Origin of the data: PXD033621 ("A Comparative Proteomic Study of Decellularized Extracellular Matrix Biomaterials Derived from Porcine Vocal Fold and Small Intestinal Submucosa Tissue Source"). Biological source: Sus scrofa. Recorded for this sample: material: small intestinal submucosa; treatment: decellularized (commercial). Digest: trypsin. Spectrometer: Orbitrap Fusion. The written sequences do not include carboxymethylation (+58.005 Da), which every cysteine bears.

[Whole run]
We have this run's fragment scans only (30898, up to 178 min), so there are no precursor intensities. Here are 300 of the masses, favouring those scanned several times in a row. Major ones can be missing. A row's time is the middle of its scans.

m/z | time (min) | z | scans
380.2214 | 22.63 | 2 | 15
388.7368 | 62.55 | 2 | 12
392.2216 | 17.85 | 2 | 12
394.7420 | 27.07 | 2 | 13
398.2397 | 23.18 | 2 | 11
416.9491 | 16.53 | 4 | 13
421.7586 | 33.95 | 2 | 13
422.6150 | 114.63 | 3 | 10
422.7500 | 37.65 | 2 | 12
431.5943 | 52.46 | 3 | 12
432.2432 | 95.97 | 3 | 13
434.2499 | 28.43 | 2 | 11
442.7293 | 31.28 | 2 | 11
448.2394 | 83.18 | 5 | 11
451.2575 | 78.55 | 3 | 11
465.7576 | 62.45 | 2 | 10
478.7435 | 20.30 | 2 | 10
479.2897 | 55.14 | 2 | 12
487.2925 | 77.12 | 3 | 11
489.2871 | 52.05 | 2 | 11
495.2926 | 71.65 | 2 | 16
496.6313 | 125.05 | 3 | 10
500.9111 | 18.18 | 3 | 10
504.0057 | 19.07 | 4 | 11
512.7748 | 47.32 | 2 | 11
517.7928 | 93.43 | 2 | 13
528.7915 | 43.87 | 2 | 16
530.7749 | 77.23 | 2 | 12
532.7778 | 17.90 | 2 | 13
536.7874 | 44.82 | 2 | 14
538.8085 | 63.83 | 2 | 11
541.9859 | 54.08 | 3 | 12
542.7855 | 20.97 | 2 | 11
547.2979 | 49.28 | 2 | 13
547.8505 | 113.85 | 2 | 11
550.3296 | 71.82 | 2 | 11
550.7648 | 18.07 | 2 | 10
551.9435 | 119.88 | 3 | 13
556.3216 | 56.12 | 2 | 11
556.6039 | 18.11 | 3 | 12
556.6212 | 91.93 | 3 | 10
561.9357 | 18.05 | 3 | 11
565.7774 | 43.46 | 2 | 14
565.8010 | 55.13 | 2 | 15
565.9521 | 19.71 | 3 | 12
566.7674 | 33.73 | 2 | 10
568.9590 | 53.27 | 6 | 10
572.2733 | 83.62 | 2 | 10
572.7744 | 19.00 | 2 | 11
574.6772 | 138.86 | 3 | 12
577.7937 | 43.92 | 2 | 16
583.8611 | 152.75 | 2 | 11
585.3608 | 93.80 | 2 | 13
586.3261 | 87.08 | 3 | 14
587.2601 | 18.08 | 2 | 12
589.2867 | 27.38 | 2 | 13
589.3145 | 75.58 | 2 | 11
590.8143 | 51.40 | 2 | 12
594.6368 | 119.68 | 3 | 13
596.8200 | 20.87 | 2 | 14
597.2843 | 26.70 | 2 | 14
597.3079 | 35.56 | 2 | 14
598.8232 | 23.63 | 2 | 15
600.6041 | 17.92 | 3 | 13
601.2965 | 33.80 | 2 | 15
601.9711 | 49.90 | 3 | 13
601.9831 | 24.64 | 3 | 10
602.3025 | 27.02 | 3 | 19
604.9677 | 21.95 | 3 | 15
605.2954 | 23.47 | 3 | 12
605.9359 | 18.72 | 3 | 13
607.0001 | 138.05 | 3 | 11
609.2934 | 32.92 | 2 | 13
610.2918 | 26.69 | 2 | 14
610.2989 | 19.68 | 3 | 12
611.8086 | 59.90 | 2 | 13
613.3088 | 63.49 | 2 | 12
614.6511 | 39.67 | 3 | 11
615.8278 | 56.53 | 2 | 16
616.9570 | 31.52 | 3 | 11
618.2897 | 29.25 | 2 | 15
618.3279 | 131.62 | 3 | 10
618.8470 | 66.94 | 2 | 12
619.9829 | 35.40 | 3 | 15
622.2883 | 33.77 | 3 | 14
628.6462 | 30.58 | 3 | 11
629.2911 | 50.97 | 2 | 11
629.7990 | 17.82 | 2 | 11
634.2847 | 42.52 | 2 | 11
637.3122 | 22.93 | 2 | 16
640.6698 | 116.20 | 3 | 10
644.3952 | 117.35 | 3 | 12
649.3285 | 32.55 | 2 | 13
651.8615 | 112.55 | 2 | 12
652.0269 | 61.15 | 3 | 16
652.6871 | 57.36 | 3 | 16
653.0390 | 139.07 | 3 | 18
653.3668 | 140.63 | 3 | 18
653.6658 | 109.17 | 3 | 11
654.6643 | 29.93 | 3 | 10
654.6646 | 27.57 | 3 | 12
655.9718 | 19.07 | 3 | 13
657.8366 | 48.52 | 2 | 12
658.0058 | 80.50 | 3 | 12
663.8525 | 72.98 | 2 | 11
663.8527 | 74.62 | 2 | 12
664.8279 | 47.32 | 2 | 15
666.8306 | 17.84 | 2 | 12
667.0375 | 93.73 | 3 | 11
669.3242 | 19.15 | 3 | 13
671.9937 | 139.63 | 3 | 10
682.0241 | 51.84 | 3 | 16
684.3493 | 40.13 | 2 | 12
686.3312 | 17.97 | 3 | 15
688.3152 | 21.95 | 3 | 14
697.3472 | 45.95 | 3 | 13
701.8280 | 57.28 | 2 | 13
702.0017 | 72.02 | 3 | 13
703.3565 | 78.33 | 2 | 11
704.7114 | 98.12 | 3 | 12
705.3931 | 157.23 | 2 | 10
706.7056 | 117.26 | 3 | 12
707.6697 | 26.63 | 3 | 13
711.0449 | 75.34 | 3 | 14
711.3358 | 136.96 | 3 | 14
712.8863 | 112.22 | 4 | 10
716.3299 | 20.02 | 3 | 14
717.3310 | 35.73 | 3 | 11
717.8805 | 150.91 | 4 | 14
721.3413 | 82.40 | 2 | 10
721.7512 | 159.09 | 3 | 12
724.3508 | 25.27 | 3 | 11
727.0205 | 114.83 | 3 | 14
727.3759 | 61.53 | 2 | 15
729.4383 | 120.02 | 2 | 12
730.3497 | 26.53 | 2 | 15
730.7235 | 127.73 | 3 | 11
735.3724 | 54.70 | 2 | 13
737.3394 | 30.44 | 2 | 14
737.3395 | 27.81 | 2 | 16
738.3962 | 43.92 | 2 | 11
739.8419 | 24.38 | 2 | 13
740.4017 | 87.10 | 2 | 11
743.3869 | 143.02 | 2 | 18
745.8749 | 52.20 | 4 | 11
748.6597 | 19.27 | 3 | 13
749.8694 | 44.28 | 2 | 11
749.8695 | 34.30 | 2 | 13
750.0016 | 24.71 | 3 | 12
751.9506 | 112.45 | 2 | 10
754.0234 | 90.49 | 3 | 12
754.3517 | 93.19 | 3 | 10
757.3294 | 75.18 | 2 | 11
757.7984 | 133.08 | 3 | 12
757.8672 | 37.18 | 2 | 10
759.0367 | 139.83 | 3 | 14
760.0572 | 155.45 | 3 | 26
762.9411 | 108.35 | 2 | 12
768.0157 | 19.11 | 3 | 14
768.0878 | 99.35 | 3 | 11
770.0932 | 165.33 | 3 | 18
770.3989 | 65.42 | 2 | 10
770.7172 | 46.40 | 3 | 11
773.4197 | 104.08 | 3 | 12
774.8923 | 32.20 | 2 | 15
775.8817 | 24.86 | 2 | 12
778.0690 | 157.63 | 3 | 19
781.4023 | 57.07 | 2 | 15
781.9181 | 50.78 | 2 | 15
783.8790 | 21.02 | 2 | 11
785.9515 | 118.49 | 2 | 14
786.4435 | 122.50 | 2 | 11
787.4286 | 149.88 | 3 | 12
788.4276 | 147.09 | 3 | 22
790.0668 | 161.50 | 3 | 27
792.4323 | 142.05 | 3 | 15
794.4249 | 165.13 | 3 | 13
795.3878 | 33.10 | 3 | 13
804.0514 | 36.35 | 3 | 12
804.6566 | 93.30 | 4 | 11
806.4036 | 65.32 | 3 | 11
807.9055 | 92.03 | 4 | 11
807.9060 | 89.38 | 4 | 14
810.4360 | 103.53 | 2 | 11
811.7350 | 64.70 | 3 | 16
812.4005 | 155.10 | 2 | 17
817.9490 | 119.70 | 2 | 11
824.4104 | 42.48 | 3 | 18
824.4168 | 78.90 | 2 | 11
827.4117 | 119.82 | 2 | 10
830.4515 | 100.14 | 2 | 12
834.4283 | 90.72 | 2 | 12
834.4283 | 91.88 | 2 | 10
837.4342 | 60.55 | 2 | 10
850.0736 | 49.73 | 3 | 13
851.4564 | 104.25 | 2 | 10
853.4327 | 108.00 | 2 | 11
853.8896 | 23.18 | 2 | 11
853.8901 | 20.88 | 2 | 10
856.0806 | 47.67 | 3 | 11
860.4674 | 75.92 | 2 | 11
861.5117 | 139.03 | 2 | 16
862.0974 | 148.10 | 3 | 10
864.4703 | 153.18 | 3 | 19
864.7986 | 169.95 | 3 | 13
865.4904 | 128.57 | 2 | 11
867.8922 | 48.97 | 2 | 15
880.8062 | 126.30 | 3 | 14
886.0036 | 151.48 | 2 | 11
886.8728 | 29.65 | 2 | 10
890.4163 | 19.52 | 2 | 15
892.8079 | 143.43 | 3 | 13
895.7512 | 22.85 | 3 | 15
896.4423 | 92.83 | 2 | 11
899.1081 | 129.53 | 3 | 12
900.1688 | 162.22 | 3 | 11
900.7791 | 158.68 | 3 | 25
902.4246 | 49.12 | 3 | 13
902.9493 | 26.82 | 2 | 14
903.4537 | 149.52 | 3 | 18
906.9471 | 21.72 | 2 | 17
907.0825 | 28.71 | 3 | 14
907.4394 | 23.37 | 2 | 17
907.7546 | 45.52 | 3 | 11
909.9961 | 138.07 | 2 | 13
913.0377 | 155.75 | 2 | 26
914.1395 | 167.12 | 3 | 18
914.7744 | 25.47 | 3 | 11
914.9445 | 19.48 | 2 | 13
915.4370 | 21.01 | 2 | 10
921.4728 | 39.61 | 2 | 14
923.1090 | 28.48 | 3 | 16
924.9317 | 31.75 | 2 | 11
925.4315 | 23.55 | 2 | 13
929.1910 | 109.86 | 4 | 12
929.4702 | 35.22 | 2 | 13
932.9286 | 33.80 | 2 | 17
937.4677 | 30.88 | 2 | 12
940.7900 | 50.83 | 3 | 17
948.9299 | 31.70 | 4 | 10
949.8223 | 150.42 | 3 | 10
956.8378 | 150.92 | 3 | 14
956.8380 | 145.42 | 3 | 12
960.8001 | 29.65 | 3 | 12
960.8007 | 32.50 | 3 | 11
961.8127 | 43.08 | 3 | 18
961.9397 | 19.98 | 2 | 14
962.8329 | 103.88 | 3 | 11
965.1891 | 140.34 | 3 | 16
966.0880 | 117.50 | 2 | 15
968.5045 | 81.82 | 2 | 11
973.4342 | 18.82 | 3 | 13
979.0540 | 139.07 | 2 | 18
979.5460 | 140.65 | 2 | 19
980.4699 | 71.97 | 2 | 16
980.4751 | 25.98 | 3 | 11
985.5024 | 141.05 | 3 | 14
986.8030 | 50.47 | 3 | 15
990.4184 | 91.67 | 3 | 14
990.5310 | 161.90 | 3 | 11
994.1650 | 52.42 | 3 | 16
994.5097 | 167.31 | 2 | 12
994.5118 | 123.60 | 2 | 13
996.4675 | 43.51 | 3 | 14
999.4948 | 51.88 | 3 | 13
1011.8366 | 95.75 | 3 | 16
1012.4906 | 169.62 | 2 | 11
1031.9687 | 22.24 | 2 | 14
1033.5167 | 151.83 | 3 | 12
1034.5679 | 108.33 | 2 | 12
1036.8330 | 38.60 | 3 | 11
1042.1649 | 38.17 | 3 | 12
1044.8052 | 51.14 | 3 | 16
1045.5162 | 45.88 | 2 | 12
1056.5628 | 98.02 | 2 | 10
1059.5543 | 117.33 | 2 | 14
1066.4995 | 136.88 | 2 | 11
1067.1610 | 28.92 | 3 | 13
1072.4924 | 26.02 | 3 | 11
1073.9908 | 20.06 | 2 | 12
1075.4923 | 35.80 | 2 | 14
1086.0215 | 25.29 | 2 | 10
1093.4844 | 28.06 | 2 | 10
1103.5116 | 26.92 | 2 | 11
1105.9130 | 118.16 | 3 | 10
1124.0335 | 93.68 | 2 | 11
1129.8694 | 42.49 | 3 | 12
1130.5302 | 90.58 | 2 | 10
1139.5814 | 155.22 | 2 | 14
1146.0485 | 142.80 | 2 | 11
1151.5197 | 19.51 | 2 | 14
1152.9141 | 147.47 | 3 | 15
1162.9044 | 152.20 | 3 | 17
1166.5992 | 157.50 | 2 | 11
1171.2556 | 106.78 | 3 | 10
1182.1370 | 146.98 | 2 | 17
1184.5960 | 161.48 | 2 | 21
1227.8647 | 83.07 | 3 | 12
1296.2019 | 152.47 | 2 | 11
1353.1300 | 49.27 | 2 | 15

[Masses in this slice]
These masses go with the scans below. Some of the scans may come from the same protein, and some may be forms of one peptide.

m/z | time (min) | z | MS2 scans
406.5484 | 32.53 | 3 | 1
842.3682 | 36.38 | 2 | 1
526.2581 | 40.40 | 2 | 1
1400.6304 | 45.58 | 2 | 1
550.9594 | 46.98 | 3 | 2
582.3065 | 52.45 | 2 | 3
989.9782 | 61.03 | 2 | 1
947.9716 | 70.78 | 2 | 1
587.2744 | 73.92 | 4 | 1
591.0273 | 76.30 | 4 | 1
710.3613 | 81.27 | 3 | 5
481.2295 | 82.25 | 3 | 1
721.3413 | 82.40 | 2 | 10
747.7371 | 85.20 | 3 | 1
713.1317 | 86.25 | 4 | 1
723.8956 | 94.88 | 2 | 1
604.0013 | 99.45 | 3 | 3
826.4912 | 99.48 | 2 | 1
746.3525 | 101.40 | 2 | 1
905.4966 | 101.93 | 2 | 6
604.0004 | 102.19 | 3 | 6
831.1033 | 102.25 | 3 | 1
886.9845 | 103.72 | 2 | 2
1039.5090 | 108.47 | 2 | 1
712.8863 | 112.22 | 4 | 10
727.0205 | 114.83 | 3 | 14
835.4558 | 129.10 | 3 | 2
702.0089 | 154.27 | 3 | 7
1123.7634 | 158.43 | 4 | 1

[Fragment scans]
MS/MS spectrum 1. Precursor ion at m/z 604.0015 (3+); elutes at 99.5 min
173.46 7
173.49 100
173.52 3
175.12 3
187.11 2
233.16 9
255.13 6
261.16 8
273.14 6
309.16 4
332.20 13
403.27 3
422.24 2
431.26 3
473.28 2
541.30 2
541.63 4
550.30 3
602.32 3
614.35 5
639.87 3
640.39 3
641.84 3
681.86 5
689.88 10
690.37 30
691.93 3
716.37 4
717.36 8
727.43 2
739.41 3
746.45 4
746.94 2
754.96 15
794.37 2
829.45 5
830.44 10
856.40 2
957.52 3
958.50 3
Plausible peptides: {"LFAVPPNLQLN[+0.9840]EQGLR": 0.55, "LFAVPPNLQ[+0.9840]LNEQGLR": 0.35, "LFAVPPN[+0.9840]LQLNEQGLR": 0.05}
Too few site-determining ions to place the modification firmly.
Protein: Collagen alpha-2(VI) chain (A0A480W6C8)
Fragment ions for the leading candidate: 175.12 (y1), 233.16 (a2), 261.16 (b2), 309.16 (PPN internal), 332.20 (b3), 403.27 (a4), 422.24 (PPNL internal), 431.26 (b4), 473.28 (y4), 550.30 (PPNLQ internal), 602.32 (y5), 641.84 (y11++), 681.86 (y12-NH3++), 690.37 (y12++), 717.36 (y6), 739.41 (b7), 830.44 (y7), 958.50 (y8)

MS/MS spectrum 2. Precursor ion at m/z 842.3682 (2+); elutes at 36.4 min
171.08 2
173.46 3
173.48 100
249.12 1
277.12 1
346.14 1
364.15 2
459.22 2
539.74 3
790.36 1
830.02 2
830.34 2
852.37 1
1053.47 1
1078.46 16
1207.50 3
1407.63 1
Plausible peptides: {"FESLEPEM[+31.9898]NNQASR": 0.35}
Protein: Spectrin beta chain (A0A480YNX2), if the peptide is right
Fragment ions: 249.12 (a2), 277.12 (b2), 346.14 (b3-H2O), 364.15 (b3), 459.22 (b4-H2O), 539.74 (y9++), 852.37 (y7), 1078.46 (y9), 1207.50 (y10), 1407.63 (y12)

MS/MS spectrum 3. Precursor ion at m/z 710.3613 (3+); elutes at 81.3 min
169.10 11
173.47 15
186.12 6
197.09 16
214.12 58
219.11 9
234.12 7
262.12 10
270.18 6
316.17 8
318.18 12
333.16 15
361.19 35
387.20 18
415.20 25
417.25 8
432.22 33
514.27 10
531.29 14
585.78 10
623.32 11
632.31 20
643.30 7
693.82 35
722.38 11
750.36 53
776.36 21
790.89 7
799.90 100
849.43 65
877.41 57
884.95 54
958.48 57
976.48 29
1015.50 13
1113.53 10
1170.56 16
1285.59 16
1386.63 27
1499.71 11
Plausible peptides: {"VNFAVVITDGHVTGSPCGGIK": 0.99}
Protein: Collagen alpha-2(VI) chain (A0A480W6C8)
Fragment ions: 186.12 (a2), 197.09 (b2-NH3), 214.12 (b2), 219.11 (FA internal), 234.12 (NF-CO internal), 262.12 (NF internal), 270.18 (AVV internal), 318.18 (FAV internal), 333.16 (NFA internal), 361.19 (b3), 415.20 (b4-NH3), 417.25 (FAVV internal), 432.22 (b4), 514.27 (b5-NH3), 531.29 (b5), 585.78 (y12++), 632.31 (y6), 643.30 (y13++), 693.82 (y14++), 750.36 (y15++), 776.36 (y8), 790.89 (y16-H2O++), 799.90 (y16++), 849.43 (y17++), 877.41 (y9), 884.95 (y18++), 958.48 (y19++), 976.48 (y10), 1015.50 (y20++), 1113.53 (y11), 1170.56 (y12), 1285.59 (y13), 1386.63 (y14), 1499.71 (y15)

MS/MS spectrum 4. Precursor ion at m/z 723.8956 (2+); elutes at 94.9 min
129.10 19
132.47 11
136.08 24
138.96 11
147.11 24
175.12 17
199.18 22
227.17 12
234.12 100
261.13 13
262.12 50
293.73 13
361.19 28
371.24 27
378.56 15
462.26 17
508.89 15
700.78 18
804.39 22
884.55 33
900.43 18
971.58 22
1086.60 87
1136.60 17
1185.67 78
Plausible peptides: {"NFVDSPIIVDISK": 0.99}
Protein: Lysosomal acid glucosylceramidase (GBA1, Q70KH2)
Fragment ions: 129.10 (y1-H2O), 147.11 (y1), 234.12 (a2), 262.12 (b2), 361.19 (b3), 462.26 (y4), 884.55 (y8), 971.58 (y9), 1086.60 (y10), 1185.67 (y11)

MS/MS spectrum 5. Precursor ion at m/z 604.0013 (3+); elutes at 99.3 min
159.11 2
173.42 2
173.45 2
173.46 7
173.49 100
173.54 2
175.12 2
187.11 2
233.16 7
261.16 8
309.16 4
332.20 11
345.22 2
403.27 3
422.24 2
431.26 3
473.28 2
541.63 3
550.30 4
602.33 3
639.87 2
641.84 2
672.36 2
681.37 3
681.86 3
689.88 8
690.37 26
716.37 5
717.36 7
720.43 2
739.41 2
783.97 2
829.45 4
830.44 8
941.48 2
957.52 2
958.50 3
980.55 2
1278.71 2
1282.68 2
Plausible peptides: {"LFAVPPNLQLN[+0.9840]EQGLR": 0.75, "LFAVPPNLQ[+0.9840]LNEQGLR": 0.15}
Too few site-determining ions to place the modification firmly.
Protein: Collagen alpha-2(VI) chain (A0A480W6C8)
Fragment ions for the leading candidate: 175.12 (y1), 233.16 (a2), 261.16 (b2), 309.16 (PPN internal), 332.20 (b3), 345.22 (y3), 403.27 (a4), 422.24 (PPNL internal), 431.26 (b4), 473.28 (y4), 550.30 (PPNLQ internal), 602.33 (y5), 641.84 (y11++), 681.37 (y12-H2O++), 681.86 (y12-NH3++), 690.37 (y12++), 717.36 (y6), 739.41 (b7), 830.44 (y7), 941.48 (y8-NH3), 958.50 (y8), 980.55 (b9), 1282.68 (y11)

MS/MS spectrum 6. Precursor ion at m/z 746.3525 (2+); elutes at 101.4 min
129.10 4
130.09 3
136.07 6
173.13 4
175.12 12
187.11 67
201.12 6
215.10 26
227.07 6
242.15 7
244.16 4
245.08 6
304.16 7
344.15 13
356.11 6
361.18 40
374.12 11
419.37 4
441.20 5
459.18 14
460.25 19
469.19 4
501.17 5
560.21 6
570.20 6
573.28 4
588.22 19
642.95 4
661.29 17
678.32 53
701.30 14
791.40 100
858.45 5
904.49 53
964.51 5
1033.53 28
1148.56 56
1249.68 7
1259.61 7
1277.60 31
Plausible peptides: {"DVEDEILW[+31.9898]VGER": 0.90}
Protein: Spectrin beta chain (A0A480YNX2)
Fragment ions: 175.12 (y1), 187.11 (a2), 215.10 (b2), 227.07 (ED-H2O internal), 245.08 (ED internal), 304.16 (y2), 344.15 (b3), 361.18 (y3), 374.12 (EDE internal), 459.18 (b4), 460.25 (y4), 570.20 (b5-H2O), 588.22 (b5), 661.29 (y5-NH3), 678.32 (y5), 701.30 (b6), 791.40 (y6), 904.49 (y7), 1033.53 (y8), 1148.56 (y9), 1259.61 (y10-H2O), 1277.60 (y10)

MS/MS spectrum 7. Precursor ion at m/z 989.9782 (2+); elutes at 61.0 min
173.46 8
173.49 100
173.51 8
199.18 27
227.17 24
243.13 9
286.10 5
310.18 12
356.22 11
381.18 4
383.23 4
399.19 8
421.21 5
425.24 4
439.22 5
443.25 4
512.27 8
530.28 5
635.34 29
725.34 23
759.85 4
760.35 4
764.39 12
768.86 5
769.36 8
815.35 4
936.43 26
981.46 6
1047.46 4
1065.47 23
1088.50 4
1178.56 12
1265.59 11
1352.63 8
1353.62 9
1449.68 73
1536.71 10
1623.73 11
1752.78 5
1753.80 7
Plausible peptides: {"ILESSPSSLEGDEPVEYK": 0.99}
Protein: Integrin alpha-5 (A0A481ARM8)
Fragment ions: 199.18 (a2), 227.17 (b2), 243.13 (LE internal), 310.18 (y2), 356.22 (b3), 421.21 (y3-H2O), 425.24 (b4-H2O), 439.22 (y3), 443.25 (b4), 512.27 (b5-H2O), 530.28 (b5), 635.34 (y5), 725.34 (y13++), 759.85 (y14-H2O++), 760.35 (y14-H2O++ 13C), 764.39 (y6), 768.86 (y14++), 769.36 (y14++ 13C), 936.43 (y8), 981.46 (prec-NH3++), 1047.46 (y9-H2O), 1065.47 (y9), 1178.56 (y10), 1265.59 (y11), 1352.63 (y12), 1353.62 (y12 13C), 1449.68 (y13), 1536.71 (y14), 1623.73 (y15), 1752.78 (y16), 1753.80 (y16 13C)

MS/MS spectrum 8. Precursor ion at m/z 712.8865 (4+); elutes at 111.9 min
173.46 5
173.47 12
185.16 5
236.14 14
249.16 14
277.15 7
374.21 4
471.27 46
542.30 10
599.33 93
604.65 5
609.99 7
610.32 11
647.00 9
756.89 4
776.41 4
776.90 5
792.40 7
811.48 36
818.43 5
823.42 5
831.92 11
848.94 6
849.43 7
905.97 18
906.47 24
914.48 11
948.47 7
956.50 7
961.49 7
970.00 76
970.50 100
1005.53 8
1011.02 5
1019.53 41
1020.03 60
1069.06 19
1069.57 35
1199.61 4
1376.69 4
Plausible peptides: {"YLNSFSHVGTGIVHAINQVVLGAPAGAR": 0.90}
Protein: Collagen alpha-2(VI) chain (A0A480W6C8)
Fragment ions: 236.14 (y5++), 249.16 (a2), 277.15 (b2), 374.21 (y4), 471.27 (y5), 542.30 (y6), 599.33 (y7), 647.00 (b18+++), 756.89 (b14++), 792.40 (b15++), 811.48 (y9), 848.94 (b16++), 905.97 (b17++), 906.47 (b17++ 13C), 961.49 (b18-NH3++), 970.00 (b18++), 970.50 (b18++ 13C), 1011.02 (b19-NH3++), 1019.53 (b19++), 1020.03 (b19++ 13C), 1069.06 (b20++), 1069.57 (b20++ 13C)

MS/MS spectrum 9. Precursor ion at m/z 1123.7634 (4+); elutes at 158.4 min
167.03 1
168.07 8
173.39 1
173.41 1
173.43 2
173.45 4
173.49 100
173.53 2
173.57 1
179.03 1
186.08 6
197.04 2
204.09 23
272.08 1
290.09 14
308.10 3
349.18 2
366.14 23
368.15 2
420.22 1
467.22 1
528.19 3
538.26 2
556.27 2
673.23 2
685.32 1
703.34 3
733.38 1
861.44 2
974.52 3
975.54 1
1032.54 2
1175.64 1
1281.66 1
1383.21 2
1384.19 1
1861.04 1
Plausible peptides: no confident match

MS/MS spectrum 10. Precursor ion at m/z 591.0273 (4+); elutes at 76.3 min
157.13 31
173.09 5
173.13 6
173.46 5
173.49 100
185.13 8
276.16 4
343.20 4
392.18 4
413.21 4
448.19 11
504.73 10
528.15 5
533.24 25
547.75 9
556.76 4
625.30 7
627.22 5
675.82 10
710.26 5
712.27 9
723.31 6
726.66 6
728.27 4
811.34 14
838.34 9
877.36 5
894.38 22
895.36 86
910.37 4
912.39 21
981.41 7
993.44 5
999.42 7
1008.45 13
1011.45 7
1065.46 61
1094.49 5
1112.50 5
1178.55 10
Plausible peptides: {"ALCNHDVTVTAIGIGDM[+31.9898]FHEK": 0.85}
Protein: Collagen alpha-2(VI) chain (A0A480W6C8)
Fragment ions: 157.13 (a2), 173.09 (TA internal), 185.13 (b2), 276.16 (y2), 343.20 (TAIG internal), 413.21 (y3), 448.19 (y7++), 504.73 (y8++), 528.15 (CNHD internal), 533.24 (y9++), 547.75 (b10-H2O++), 556.76 (b10++), 625.30 (y11++), 675.82 (y12++), 712.27 (b6), 723.31 (y5), 811.34 (b7), 838.34 (y6), 877.36 (y7-H2O), 894.38 (b8-H2O), 895.36 (y7), 912.39 (b8), 993.44 (b9-H2O), 1008.45 (y8), 1011.45 (b9), 1065.46 (y9), 1094.49 (b10-H2O), 1112.50 (b10), 1178.55 (y10)

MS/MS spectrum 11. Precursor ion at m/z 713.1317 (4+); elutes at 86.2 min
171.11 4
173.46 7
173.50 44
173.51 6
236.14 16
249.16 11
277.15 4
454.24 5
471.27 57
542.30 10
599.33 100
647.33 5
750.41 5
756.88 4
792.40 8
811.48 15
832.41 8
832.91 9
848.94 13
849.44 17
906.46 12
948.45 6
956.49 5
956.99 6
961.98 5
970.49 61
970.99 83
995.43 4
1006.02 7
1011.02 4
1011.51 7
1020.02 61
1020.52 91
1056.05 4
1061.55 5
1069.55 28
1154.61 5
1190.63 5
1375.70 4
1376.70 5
Relative to scan 8, the neutral mass is about 0.98 Da heavier. Recurring here: scan 8's b14++, b15++, b16++, y5, y5++, y6, y7 and y9. Moved by the same mass, divided by the ion's charge: scan 8's b17++ to 906.46, b18++ to 970.49, b18+++ to 647.33, b19++ to 1020.02, b20++ to 1069.55.
Plausible peptides: {"YLNSFSHVGTGIVHAIN[+0.9840]QVVLGAPAGAR": 0.85}
Protein: Collagen alpha-2(VI) chain (A0A480W6C8)
Fragment ions: 171.11 (GI internal), 236.14 (y5++), 249.16 (a2), 277.15 (b2), 454.24 (y5-NH3), 471.27 (y5), 542.30 (y6), 599.33 (y7), 647.33 (b18+++), 756.88 (b14++), 792.40 (b15++), 811.48 (y9), 848.94 (b16++), 849.44 (b16++ 13C), 906.46 (b17++), 948.45 (b8), 970.49 (b18++), 970.99 (b18++ 13C), 1011.02 (b19-H2O++), 1011.51 (b19-NH3++), 1020.02 (b19++), 1020.52 (b19++ 13C), 1069.55 (b20++), 1154.61 (b22++), 1375.70 (b13), 1376.70 (b13 13C)

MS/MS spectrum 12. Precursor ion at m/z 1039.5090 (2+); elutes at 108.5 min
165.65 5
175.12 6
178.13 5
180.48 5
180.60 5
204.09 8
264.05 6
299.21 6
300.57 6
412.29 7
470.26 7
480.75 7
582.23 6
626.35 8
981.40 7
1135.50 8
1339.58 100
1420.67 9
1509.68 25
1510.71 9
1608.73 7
Plausible peptides: {"EVALGVGIPEDSIFTM[+31.9898]PDR": 0.35}
Protein: Protein AMBP (AMBP, P04366), if the peptide is right
Fragment ions: 175.12 (y1), 470.26 (b5), 626.35 (b7), 1339.58 (y11), 1509.68 (y13), 1608.73 (y14)

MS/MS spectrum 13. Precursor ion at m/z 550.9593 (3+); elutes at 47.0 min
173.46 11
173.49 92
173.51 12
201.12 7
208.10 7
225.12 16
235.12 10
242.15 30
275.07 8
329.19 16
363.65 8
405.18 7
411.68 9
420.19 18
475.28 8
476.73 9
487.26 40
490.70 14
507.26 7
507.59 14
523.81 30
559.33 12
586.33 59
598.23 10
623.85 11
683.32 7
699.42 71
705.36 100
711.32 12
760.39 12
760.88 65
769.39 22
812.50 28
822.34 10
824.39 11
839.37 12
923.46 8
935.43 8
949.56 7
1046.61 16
Plausible peptides: {"LQM[+31.9898]EAPHIIVGTPGR": 0.90}
Protein: a variant or close relative of RNA helicase (A0A8D1XGK8)
Fragment ions: 225.12 (b2-NH3), 235.12 (PH internal), 242.15 (b2), 329.19 (y3), 405.18 (b3), 411.68 (b7-NH3++), 420.19 (b7++), 475.28 (y9++), 476.73 (b8++), 487.26 (y5), 523.81 (y10++), 559.33 (y11++), 586.33 (y6), 623.85 (y12++), 699.42 (y7), 705.36 (y13++), 760.39 (y14-H2O++), 760.88 (y14-NH3++), 769.39 (y14++), 812.50 (y8), 822.34 (b7-NH3), 839.37 (b7), 935.43 (b8-NH3), 949.56 (y9), 1046.61 (y10)

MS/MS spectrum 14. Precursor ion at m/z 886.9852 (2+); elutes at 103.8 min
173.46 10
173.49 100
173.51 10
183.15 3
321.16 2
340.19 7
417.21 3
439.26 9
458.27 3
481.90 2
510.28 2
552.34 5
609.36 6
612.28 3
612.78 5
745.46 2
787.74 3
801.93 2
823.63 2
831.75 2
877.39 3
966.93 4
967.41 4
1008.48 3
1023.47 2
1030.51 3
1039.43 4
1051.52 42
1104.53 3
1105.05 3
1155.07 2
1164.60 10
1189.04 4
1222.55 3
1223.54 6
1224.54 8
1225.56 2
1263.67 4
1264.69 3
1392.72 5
Plausible peptides: {"GIPIEVIP[+15.9949]M[+15.9949]AYVPVSR": 0.35}
Protein: Ribose-5-phosphate isomerase (RPIA, A2TLM1), if the peptide is right
Fragment ions: 340.19 (PIE internal), 439.26 (PIEV internal), 458.27 (y4), 510.28 (b5), 552.34 (PIEVI internal), 609.36 (b6), 801.93 (y14++), 1051.52 (y9), 1164.60 (y10), 1263.67 (y11), 1392.72 (y12)

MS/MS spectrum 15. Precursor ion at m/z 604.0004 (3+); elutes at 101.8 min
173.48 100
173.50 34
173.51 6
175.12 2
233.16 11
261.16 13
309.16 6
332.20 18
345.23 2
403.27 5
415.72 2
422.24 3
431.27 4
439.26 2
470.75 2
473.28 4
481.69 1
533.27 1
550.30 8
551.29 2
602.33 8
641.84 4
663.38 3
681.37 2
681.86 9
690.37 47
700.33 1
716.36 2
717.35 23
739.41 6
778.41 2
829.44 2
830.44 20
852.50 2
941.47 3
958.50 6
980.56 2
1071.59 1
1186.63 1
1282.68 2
Plausible peptides: {"LFAVPPNLQLN[+0.9840]EQGLR": 0.99}
Protein: Collagen alpha-2(VI) chain (A0A480W6C8)
Fragment ions: 175.12 (y1), 233.16 (a2), 261.16 (b2), 309.16 (PPN internal), 332.20 (b3), 345.23 (y3), 403.27 (a4), 415.72 (y7++), 422.24 (PPNL internal), 431.27 (b4), 470.75 (y8-H2O++), 473.28 (y4), 550.30 (PPNLQ internal), 602.33 (y5), 641.84 (y11++), 663.38 (PPNLQL internal), 681.37 (y12-H2O++), 681.86 (y12-NH3++), 690.37 (y12++), 700.33 (y6-NH3), 717.35 (y6), 739.41 (b7), 830.44 (y7), 852.50 (b8), 941.47 (y8-NH3), 958.50 (y8), 980.56 (b9), 1071.59 (y9), 1282.68 (y11)

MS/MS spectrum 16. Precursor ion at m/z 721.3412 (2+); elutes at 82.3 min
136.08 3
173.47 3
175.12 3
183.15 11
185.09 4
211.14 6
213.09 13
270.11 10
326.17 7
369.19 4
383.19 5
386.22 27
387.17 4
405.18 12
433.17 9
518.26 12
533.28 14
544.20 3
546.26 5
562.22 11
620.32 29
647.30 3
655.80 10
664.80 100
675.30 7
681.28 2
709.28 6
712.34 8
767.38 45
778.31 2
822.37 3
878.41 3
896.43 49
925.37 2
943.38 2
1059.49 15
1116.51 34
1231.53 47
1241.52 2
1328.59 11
Plausible peptides: {"LPDGYEFSFPNR": 0.99}
Protein: Galectin-1 (LGALS1, Q49I35)
Fragment ions: 136.08 (imm. Y), 175.12 (y1), 183.15 (a2), 185.09 (PD-CO internal), 211.14 (b2), 213.09 (PD internal), 270.11 (PDG internal), 326.17 (b3), 369.19 (y3-NH3), 383.19 (b4), 386.22 (y3), 433.17 (PDGY internal), 518.26 (a5), 533.28 (y4), 546.26 (b5), 562.22 (PDGYE internal), 620.32 (y5), 647.30 (a6), 655.80 (y11-H2O++), 664.80 (y11++), 675.30 (b6), 709.28 (PDGYEF internal), 712.34 (prec-H2O++), 767.38 (y6), 822.37 (b7), 878.41 (y7-H2O), 896.43 (y7), 1059.49 (y8), 1116.51 (y9), 1231.53 (y10), 1328.59 (y11)

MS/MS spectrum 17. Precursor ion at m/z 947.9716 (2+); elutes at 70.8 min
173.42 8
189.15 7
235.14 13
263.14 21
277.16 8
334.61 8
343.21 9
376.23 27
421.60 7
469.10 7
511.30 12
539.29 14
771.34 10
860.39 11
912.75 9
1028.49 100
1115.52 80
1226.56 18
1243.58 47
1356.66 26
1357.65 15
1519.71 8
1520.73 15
Plausible peptides: {"VYIYLQSPAGM[+31.9898]EPAPAR": 0.85}
Protein: Integrin alpha-5 (A0A481ARM8)
Fragment ions: 235.14 (a2), 263.14 (b2), 277.16 (YI internal), 343.21 (y3), 376.23 (b3), 511.30 (y5), 539.29 (b4), 860.39 (y8), 1028.49 (y10), 1115.52 (y11), 1226.56 (y12-NH3), 1243.58 (y12), 1356.66 (y13), 1519.71 (y14)

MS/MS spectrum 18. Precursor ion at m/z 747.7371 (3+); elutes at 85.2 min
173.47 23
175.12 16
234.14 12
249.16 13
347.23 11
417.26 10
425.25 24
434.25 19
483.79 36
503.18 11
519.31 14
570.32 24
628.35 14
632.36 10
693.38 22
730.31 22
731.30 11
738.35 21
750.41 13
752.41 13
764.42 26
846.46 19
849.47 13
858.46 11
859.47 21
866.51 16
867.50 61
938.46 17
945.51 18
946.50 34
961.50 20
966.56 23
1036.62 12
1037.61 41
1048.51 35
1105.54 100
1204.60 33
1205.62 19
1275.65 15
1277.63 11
Plausible peptides: {"KQN[+0.9840]VVPTVVAVGSDVDADVLSK": 0.80, "KQ[+0.9840]NVVPTVVAVGSDVDADVLSK": 0.20}
Too few site-determining ions to place the modification firmly.
Protein: Collagen alpha-2(VI) chain (A0A480W6C8)
Fragment ions for the leading candidate: 234.14 (y2), 347.23 (y3), 425.25 (b8-H2O++), 434.25 (b8++), 483.79 (b9++), 519.31 (b10++), 570.32 (b5), 632.36 (y6), 750.41 (b7-H2O), 846.46 (y8), 849.47 (b8-H2O), 867.50 (b8), 961.50 (y9), 966.56 (b9), 1037.61 (b10), 1048.51 (y10), 1105.54 (y11), 1204.60 (y12), 1275.65 (y13)

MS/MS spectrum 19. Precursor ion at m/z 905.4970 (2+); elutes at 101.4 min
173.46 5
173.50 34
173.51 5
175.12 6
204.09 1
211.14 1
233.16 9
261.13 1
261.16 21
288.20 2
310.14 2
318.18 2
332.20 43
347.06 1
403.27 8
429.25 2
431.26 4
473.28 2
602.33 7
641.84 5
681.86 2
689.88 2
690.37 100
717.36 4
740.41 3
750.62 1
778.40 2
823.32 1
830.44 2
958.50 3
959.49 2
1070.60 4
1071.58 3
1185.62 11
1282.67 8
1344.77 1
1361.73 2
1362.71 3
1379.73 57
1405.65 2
Same neutral mass as scan 15, in a different charge state and at about the same time. The peaks in common include scan 15's y5, y6, y7, y8, y9, y11, y11++ and y12++.
Plausible peptides: {"LFAVPPNLQLN[+0.9840]EQGLR": 0.99}
Protein: Collagen alpha-2(VI) chain (A0A480W6C8)
Fragment ions: 175.12 (y1), 233.16 (a2), 261.16 (b2), 288.20 (y2), 318.18 (FAV internal), 332.20 (b3), 403.27 (a4), 431.26 (b4), 473.28 (y4), 602.33 (y5), 641.84 (y11++), 681.86 (y12-NH3++), 690.37 (y12++), 717.36 (y6), 830.44 (y7), 958.50 (y8), 1071.58 (y9), 1185.62 (y10), 1282.67 (y11), 1361.73 (y12-H2O), 1362.71 (y12-NH3), 1379.73 (y12)

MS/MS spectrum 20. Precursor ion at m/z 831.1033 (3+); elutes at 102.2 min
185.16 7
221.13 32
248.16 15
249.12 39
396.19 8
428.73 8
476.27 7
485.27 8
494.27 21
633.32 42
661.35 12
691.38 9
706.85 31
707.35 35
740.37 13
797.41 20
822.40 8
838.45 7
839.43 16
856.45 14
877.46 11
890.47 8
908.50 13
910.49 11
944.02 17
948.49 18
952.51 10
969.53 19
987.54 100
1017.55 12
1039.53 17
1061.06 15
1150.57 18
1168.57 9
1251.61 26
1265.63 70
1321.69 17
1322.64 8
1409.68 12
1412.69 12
Plausible peptides: {"LNSNTQVVLLSATM[+31.9898]PSDVLEVTK": 0.40}
Protein: a variant or close relative of RNA helicase (A0A8D1XGK8), if the peptide is right
Fragment ions: 248.16 (y2), 476.27 (y4), 485.27 (y9-H2O++), 494.27 (y9++), 838.45 (b8-H2O), 839.43 (b8-NH3), 856.45 (b8), 890.47 (y8), 908.50 (y17-H2O++), 952.51 (b9-NH3), 969.53 (b9), 987.54 (y9), 1150.57 (y10), 1251.61 (y11), 1322.64 (y12), 1409.68 (y13)

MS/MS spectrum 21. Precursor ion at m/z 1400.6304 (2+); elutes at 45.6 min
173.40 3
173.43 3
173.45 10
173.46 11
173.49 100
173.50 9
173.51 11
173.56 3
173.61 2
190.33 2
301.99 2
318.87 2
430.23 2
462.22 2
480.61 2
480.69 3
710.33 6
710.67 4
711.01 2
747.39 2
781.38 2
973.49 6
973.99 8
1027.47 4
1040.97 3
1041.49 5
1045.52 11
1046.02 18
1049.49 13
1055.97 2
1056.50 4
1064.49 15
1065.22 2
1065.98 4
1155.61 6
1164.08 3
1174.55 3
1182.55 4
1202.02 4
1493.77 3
Plausible peptides: no confident match

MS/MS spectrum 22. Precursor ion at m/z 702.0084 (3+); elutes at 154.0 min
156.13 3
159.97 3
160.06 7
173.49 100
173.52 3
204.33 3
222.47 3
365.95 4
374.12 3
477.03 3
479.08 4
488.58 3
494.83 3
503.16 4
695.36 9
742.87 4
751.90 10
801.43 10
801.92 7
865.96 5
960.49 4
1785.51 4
Plausible peptides: none found

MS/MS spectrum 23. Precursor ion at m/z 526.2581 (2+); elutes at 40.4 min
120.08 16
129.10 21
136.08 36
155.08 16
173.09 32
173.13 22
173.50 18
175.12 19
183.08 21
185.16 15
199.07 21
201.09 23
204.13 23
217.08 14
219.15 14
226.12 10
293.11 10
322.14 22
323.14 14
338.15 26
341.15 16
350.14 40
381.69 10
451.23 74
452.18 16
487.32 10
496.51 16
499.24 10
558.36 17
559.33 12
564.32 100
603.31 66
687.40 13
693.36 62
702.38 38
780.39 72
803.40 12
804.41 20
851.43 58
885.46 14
Plausible peptides: {"EAASELLM[+31.9898]R": 0.90}
Protein: Spectrin beta chain (A0A480YNX2)
Fragment ions: 173.09 (a2), 175.12 (y1), 183.08 (b2-H2O), 199.07 (SE-H2O internal), 201.09 (b2), 217.08 (SE internal), 338.15 (y2), 341.15 (b4-H2O), 381.69 (y6-H2O++), 451.23 (y3), 564.32 (y4), 693.36 (y5), 780.39 (y6), 851.43 (y7)

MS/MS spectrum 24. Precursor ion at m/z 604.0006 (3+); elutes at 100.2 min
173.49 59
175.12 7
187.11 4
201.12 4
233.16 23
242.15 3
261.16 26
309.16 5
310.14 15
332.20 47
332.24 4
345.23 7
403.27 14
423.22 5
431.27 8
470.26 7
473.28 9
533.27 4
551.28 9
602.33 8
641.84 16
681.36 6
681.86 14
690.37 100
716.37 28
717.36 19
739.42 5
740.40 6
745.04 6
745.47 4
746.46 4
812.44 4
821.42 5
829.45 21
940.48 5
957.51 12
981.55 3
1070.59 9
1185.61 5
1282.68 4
Same neutral mass as scan 19, at another charge. A modification may sit on another residue here, which would move the fragments between the two sites. Shared peaks include that scan's b4, y1, y4, y5, y10, y11, y11++ and y12++.
Plausible peptides: {"LFAVPPN[+0.9840]LQLNEQGLR": 0.98}
Protein: Collagen alpha-2(VI) chain (A0A480W6C8)
Fragment ions: 175.12 (y1), 233.16 (a2), 242.15 (LQ internal), 261.16 (b2), 310.14 (PPN[+0.9840] internal), 332.20 (b3), 345.23 (y3), 403.27 (a4), 423.22 (PPN[+0.9840]L internal), 431.27 (b4), 470.26 (y8-H2O++), 473.28 (y4), 551.28 (PPN[+0.9840]LQ internal), 602.33 (y5), 641.84 (y11++), 681.36 (y12-H2O++), 681.86 (y12-NH3++), 690.37 (y12++), 716.37 (y6), 740.40 (b7), 829.45 (y7), 940.48 (y8-NH3), 957.51 (y8), 981.55 (b9), 1070.59 (y9), 1185.61 (y10), 1282.68 (y11)

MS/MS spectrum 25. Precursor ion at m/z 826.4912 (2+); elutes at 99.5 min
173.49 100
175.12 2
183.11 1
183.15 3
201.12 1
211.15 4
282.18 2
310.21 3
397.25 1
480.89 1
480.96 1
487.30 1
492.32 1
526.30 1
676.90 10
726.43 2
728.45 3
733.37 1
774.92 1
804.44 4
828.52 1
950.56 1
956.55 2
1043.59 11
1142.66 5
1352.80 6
Plausible peptides: {"VTVPLVSEVQIAQLR": 0.99}
Protein: Extended synaptotagmin-2 (ESYT2, A0A8D1GIE0)
Fragment ions: 175.12 (y1), 183.11 (b2-H2O), 201.12 (b2), 282.18 (b3-H2O), 310.21 (VPL internal), 397.25 (b4), 487.30 (y4), 492.32 (b5-H2O), 676.90 (y12++), 726.43 (y13++), 728.45 (y6), 956.55 (y8), 1043.59 (y9), 1142.66 (y10), 1352.80 (y12)

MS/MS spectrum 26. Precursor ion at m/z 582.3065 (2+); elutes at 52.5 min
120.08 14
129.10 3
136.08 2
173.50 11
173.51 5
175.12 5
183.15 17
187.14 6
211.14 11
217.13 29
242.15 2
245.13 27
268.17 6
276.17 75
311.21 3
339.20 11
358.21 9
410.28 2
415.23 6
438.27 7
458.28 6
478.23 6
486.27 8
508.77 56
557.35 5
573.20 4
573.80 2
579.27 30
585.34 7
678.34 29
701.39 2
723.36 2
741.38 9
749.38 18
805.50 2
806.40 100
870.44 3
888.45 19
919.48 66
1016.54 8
Plausible peptides: {"FPLGAVTSDTR": 0.99}
Protein: Alpha-1-B glycoprotein (A0A8D1N9D4)
Fragment ions: 120.08 (imm. F), 175.12 (y1), 183.15 (PL-CO internal), 211.14 (PL internal), 217.13 (a2), 242.15 (LGA internal), 245.13 (b2), 268.17 (PLG internal), 276.17 (y2), 339.20 (PLGA internal), 358.21 (b3), 415.23 (b4), 438.27 (PLGAV internal), 458.28 (a5), 478.23 (y4), 486.27 (b5), 508.77 (y10++), 557.35 (a6), 573.80 (prec-NH3++), 579.27 (y5), 585.34 (b6), 678.34 (y6), 749.38 (y7), 806.40 (y8), 870.44 (b9-H2O), 888.45 (b9), 919.48 (y9), 1016.54 (y10)

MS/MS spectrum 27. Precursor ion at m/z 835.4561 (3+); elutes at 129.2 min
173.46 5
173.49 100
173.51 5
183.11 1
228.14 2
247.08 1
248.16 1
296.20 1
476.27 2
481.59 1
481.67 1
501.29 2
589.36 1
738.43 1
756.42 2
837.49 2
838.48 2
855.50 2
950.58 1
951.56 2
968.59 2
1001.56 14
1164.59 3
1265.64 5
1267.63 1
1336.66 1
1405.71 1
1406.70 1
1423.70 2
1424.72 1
Plausible peptides: {"LNTSIQVVLLSATM[+31.9898]PTDVLEVTK": 0.90}
Protein: RNA helicase (A0A8D1XGK8)
Fragment ions: 228.14 (b2), 248.16 (y2), 476.27 (y4), 501.29 (y9++), 589.36 (y5), 738.43 (b7-H2O), 756.42 (b7), 837.49 (b8-H2O), 838.48 (b8-NH3), 855.50 (b8), 950.58 (b9-H2O), 951.56 (b9-NH3), 968.59 (b9), 1001.56 (y9), 1164.59 (y10), 1265.64 (y11), 1336.66 (y12), 1405.71 (y13-H2O), 1406.70 (y13-NH3), 1423.70 (y13)

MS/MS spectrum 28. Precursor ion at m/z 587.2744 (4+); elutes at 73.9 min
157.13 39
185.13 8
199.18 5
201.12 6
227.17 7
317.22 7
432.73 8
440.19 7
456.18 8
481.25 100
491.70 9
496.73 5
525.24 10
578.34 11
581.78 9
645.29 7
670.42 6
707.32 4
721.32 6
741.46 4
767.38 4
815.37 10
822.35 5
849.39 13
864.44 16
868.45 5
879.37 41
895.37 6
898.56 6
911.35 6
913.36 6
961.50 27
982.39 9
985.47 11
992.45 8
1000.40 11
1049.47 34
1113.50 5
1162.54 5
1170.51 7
Plausible peptides: {"ALCN[+0.9840]HDVTVTAIGIGDM[+15.9949]FHEK": 0.70, "ALCN[+0.9840]HDVTVTAIGIGDMFH[+15.9949]EK": 0.10}
Too few site-determining ions to place the modification firmly.
Protein: Collagen alpha-2(VI) chain (A0A480W6C8)
Fragment ions for the leading candidate: 157.13 (a2), 185.13 (b2), 440.19 (y7++), 496.73 (y8++), 525.24 (y9++), 581.78 (y10++), 707.32 (y5), 721.32 (y19+++), 815.37 (y7-CH4SO), 822.35 (y6), 879.37 (y7), 895.37 (b8-H2O), 913.36 (b8), 985.47 (y9-CH4SO), 992.45 (y8), 1049.47 (y9), 1113.50 (b10), 1162.54 (y10)

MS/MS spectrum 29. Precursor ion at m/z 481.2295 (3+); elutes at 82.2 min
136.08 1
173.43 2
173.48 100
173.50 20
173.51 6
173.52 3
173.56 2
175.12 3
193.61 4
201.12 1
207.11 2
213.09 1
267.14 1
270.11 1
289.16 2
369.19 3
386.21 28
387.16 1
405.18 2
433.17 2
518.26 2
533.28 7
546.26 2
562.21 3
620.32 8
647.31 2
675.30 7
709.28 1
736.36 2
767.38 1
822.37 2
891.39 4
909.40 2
Same neutral mass as scan 16, in a different charge state and at about the same time. Recurring here: that scan's b5, b6, b7, y1, y3, y4, y5 and y6.
Plausible peptides: {"LPDGYEFSFPNR": 0.99}
Protein: Galectin-1 (LGALS1, Q49I35)
Fragment ions: 136.08 (imm. Y), 175.12 (y1), 193.61 (y3++), 267.14 (y4++), 270.11 (PDG internal), 289.16 (y2), 369.19 (y3-NH3), 386.21 (y3), 433.17 (PDGY internal), 518.26 (a5), 533.28 (y4), 546.26 (b5), 562.21 (PDGYE internal), 620.32 (y5), 647.31 (a6), 675.30 (b6), 767.38 (y6), 822.37 (b7), 891.39 (b8-H2O), 909.40 (b8)

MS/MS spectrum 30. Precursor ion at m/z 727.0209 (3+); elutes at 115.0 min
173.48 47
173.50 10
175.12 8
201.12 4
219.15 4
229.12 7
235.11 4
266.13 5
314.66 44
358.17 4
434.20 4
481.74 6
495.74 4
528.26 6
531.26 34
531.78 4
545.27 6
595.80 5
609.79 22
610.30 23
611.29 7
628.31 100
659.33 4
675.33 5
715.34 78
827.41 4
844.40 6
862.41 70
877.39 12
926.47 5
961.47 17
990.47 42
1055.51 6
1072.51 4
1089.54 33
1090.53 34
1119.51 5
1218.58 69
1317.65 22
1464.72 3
Plausible peptides: {"YGGLHFSDLVEVFSPPGSDR": 0.99}
Protein: Collagen alpha-2(VI) chain (A0A480W6C8)
Fragment ions: 175.12 (y1), 201.12 (DL-CO internal), 229.12 (DL internal), 235.11 (FS internal), 266.13 (y5++), 314.66 (y6++), 358.17 (y7++), 434.20 (y4), 495.74 (b9++), 528.26 (b5), 531.26 (y5), 545.27 (b10++), 609.79 (b11++), 610.30 (y6-H2O), 628.31 (y6), 659.33 (b12++), 675.33 (b6), 715.34 (y7), 844.40 (y8-H2O), 862.41 (y8), 877.39 (b8), 961.47 (y9), 990.47 (b9), 1072.51 (y10-H2O), 1089.54 (b10), 1090.53 (b10 13C), 1218.58 (b11), 1317.65 (b12), 1464.72 (b13)

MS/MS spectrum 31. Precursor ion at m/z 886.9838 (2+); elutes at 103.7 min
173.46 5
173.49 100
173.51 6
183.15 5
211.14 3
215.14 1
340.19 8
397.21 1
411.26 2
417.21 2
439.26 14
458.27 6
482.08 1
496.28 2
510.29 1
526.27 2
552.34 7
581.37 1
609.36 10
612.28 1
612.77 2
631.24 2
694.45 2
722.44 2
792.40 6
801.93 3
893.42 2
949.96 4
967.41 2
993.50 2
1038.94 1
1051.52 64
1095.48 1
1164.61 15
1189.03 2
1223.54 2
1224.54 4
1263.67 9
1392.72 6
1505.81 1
Plausible peptides: {"GIPIEVIPM[+31.9898]AYVPVSR": 0.40}
Protein: Ribose-5-phosphate isomerase (RPIA, A2TLM1), if the peptide is right
Fragment ions: 340.19 (PIE internal), 439.26 (PIEV internal), 458.27 (y4), 510.29 (b5), 526.27 (y9++), 552.34 (PIEVI internal), 581.37 (a6), 609.36 (b6), 694.45 (a7), 722.44 (b7), 801.93 (y14++), 1051.52 (y9), 1164.61 (y10), 1263.67 (y11), 1392.72 (y12), 1505.81 (y13)

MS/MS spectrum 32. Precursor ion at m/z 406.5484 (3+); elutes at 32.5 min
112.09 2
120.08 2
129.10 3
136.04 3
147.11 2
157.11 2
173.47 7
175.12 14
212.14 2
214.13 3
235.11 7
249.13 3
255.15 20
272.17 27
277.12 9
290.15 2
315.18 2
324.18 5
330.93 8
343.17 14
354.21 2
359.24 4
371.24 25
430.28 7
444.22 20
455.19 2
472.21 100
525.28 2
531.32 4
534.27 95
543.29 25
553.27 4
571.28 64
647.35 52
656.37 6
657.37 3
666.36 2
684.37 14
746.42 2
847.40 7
Plausible peptides: {"RGEEVLM[+31.9898]VPR": 0.90}
Protein: Alpha-1-B glycoprotein (A0A8D1N9D4)
Fragment ions: 112.09 (imm. R-NH3), 157.11 (y1-H2O), 175.12 (y1), 214.13 (b2), 249.13 (LM[+31.9898]-CO internal), 255.15 (y2-NH3), 272.17 (y2), 277.12 (LM[+31.9898] internal), 315.18 (a3), 324.18 (y5++), 343.17 (b3), 354.21 (y3-NH3), 371.24 (y3), 444.22 (a4), 455.19 (b4-NH3), 472.21 (b4), 534.27 (y4), 543.29 (a5), 553.27 (b5-H2O), 571.28 (b5), 647.35 (y5), 656.37 (a6), 666.36 (b6-H2O), 684.37 (b6), 746.42 (y6), 847.40 (b7)

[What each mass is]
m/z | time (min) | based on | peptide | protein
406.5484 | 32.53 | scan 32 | RGEEVLM[+31.9898]VPR | Alpha-1-B glycoprotein (A0A8D1N9D4)
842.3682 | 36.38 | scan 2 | FESLEPEM[+31.9898]NNQASR (only a guess) | Spectrin beta chain (A0A480YNX2), if the peptide is right
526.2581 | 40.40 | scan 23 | EAASELLM[+31.9898]R | Spectrin beta chain (A0A480YNX2)
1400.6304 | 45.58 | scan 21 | unlabelled | -
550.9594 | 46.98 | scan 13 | LQM[+31.9898]EAPHIIVGTPGR | a variant or close relative of RNA helicase (A0A8D1XGK8)
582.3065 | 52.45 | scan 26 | FPLGAVTSDTR | Alpha-1-B glycoprotein (A0A8D1N9D4)
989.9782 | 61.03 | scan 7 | ILESSPSSLEGDEPVEYK | Integrin alpha-5 (A0A481ARM8)
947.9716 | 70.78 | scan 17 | VYIYLQSPAGM[+31.9898]EPAPAR | Integrin alpha-5 (A0A481ARM8)
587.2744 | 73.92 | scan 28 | ALCN[+0.9840]HDVTVTAIGIGDM[+15.9949]FHEK (site uncertain) | Collagen alpha-2(VI) chain (A0A480W6C8)
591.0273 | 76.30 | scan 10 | ALCNHDVTVTAIGIGDM[+31.9898]FHEK | Collagen alpha-2(VI) chain (A0A480W6C8)
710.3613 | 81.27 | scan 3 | VNFAVVITDGHVTGSPCGGIK | Collagen alpha-2(VI) chain (A0A480W6C8)
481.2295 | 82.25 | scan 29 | LPDGYEFSFPNR | LGALS1
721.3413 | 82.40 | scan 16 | LPDGYEFSFPNR | LGALS1
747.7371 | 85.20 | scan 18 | KQN[+0.9840]VVPTVVAVGSDVDADVLSK (site uncertain) | Collagen alpha-2(VI) chain (A0A480W6C8)
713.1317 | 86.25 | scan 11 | YLNSFSHVGTGIVHAIN[+0.9840]QVVLGAPAGAR | Collagen alpha-2(VI) chain (A0A480W6C8)
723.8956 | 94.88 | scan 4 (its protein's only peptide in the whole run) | NFVDSPIIVDISK | GBA1 (rests on one peptide)
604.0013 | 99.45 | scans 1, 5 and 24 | LFAVPPN[+0.9840]LQLNEQGLR | Collagen alpha-2(VI) chain (A0A480W6C8)
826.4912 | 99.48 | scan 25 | VTVPLVSEVQIAQLR | ESYT2
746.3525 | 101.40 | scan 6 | DVEDEILW[+31.9898]VGER | Spectrin beta chain (A0A480YNX2)
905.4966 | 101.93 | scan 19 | LFAVPPNLQLN[+0.9840]EQGLR | Collagen alpha-2(VI) chain (A0A480W6C8)
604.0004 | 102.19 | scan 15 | LFAVPPNLQLN[+0.9840]EQGLR | Collagen alpha-2(VI) chain (A0A480W6C8)
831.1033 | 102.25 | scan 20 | LNSNTQVVLLSATM[+31.9898]PSDVLEVTK (only a guess) | a variant or close relative of RNA helicase (A0A8D1XGK8), if the peptide is right
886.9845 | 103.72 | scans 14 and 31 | GIPIEVIPM[+31.9898]AYVPVSR (only a guess) | RPIA, if the peptide is right
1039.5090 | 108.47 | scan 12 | EVALGVGIPEDSIFTM[+31.9898]PDR (only a guess) | AMBP, if the peptide is right
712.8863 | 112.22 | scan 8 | YLNSFSHVGTGIVHAINQVVLGAPAGAR | Collagen alpha-2(VI) chain (A0A480W6C8)
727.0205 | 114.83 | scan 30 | YGGLHFSDLVEVFSPPGSDR | Collagen alpha-2(VI) chain (A0A480W6C8)
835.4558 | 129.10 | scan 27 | LNTSIQVVLLSATM[+31.9898]PTDVLEVTK | RNA helicase (A0A8D1XGK8)
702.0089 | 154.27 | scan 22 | unlabelled | -
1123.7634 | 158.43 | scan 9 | unlabelled | -

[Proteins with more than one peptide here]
- Scans 1, 3, 5, 8, 10, 11, 15, 18, 19, 24, 28 and 30: 6 peptides of Collagen alpha-2(VI) chain (A0A480W6C8). These scans cover residues 104-123, 162-182, 195-210, 754-774, 918-945 and 974-995 of its 1027 residues.
- Scans 6 and 23: 2 peptides of Spectrin beta chain (A0A480YNX2). These scans cover residues 1271-1279 and 1502-1513 of its 2373 residues. Scan 2 may belong here too.
- Scans 7 and 17: 2 peptides of Integrin alpha-5 (A0A481ARM8). These scans cover residues 175-192 and 420-436 of its 1106 residues.
- Scans 13 and 27: 2 peptides of RNA helicase (A0A8D1XGK8) or of its close relatives. Scan 20 may belong here too.
- Scans 26 and 32: 2 peptides of Alpha-1-B glycoprotein (A0A8D1N9D4). These scans cover residues 81-91 and 248-257 of its 500 residues.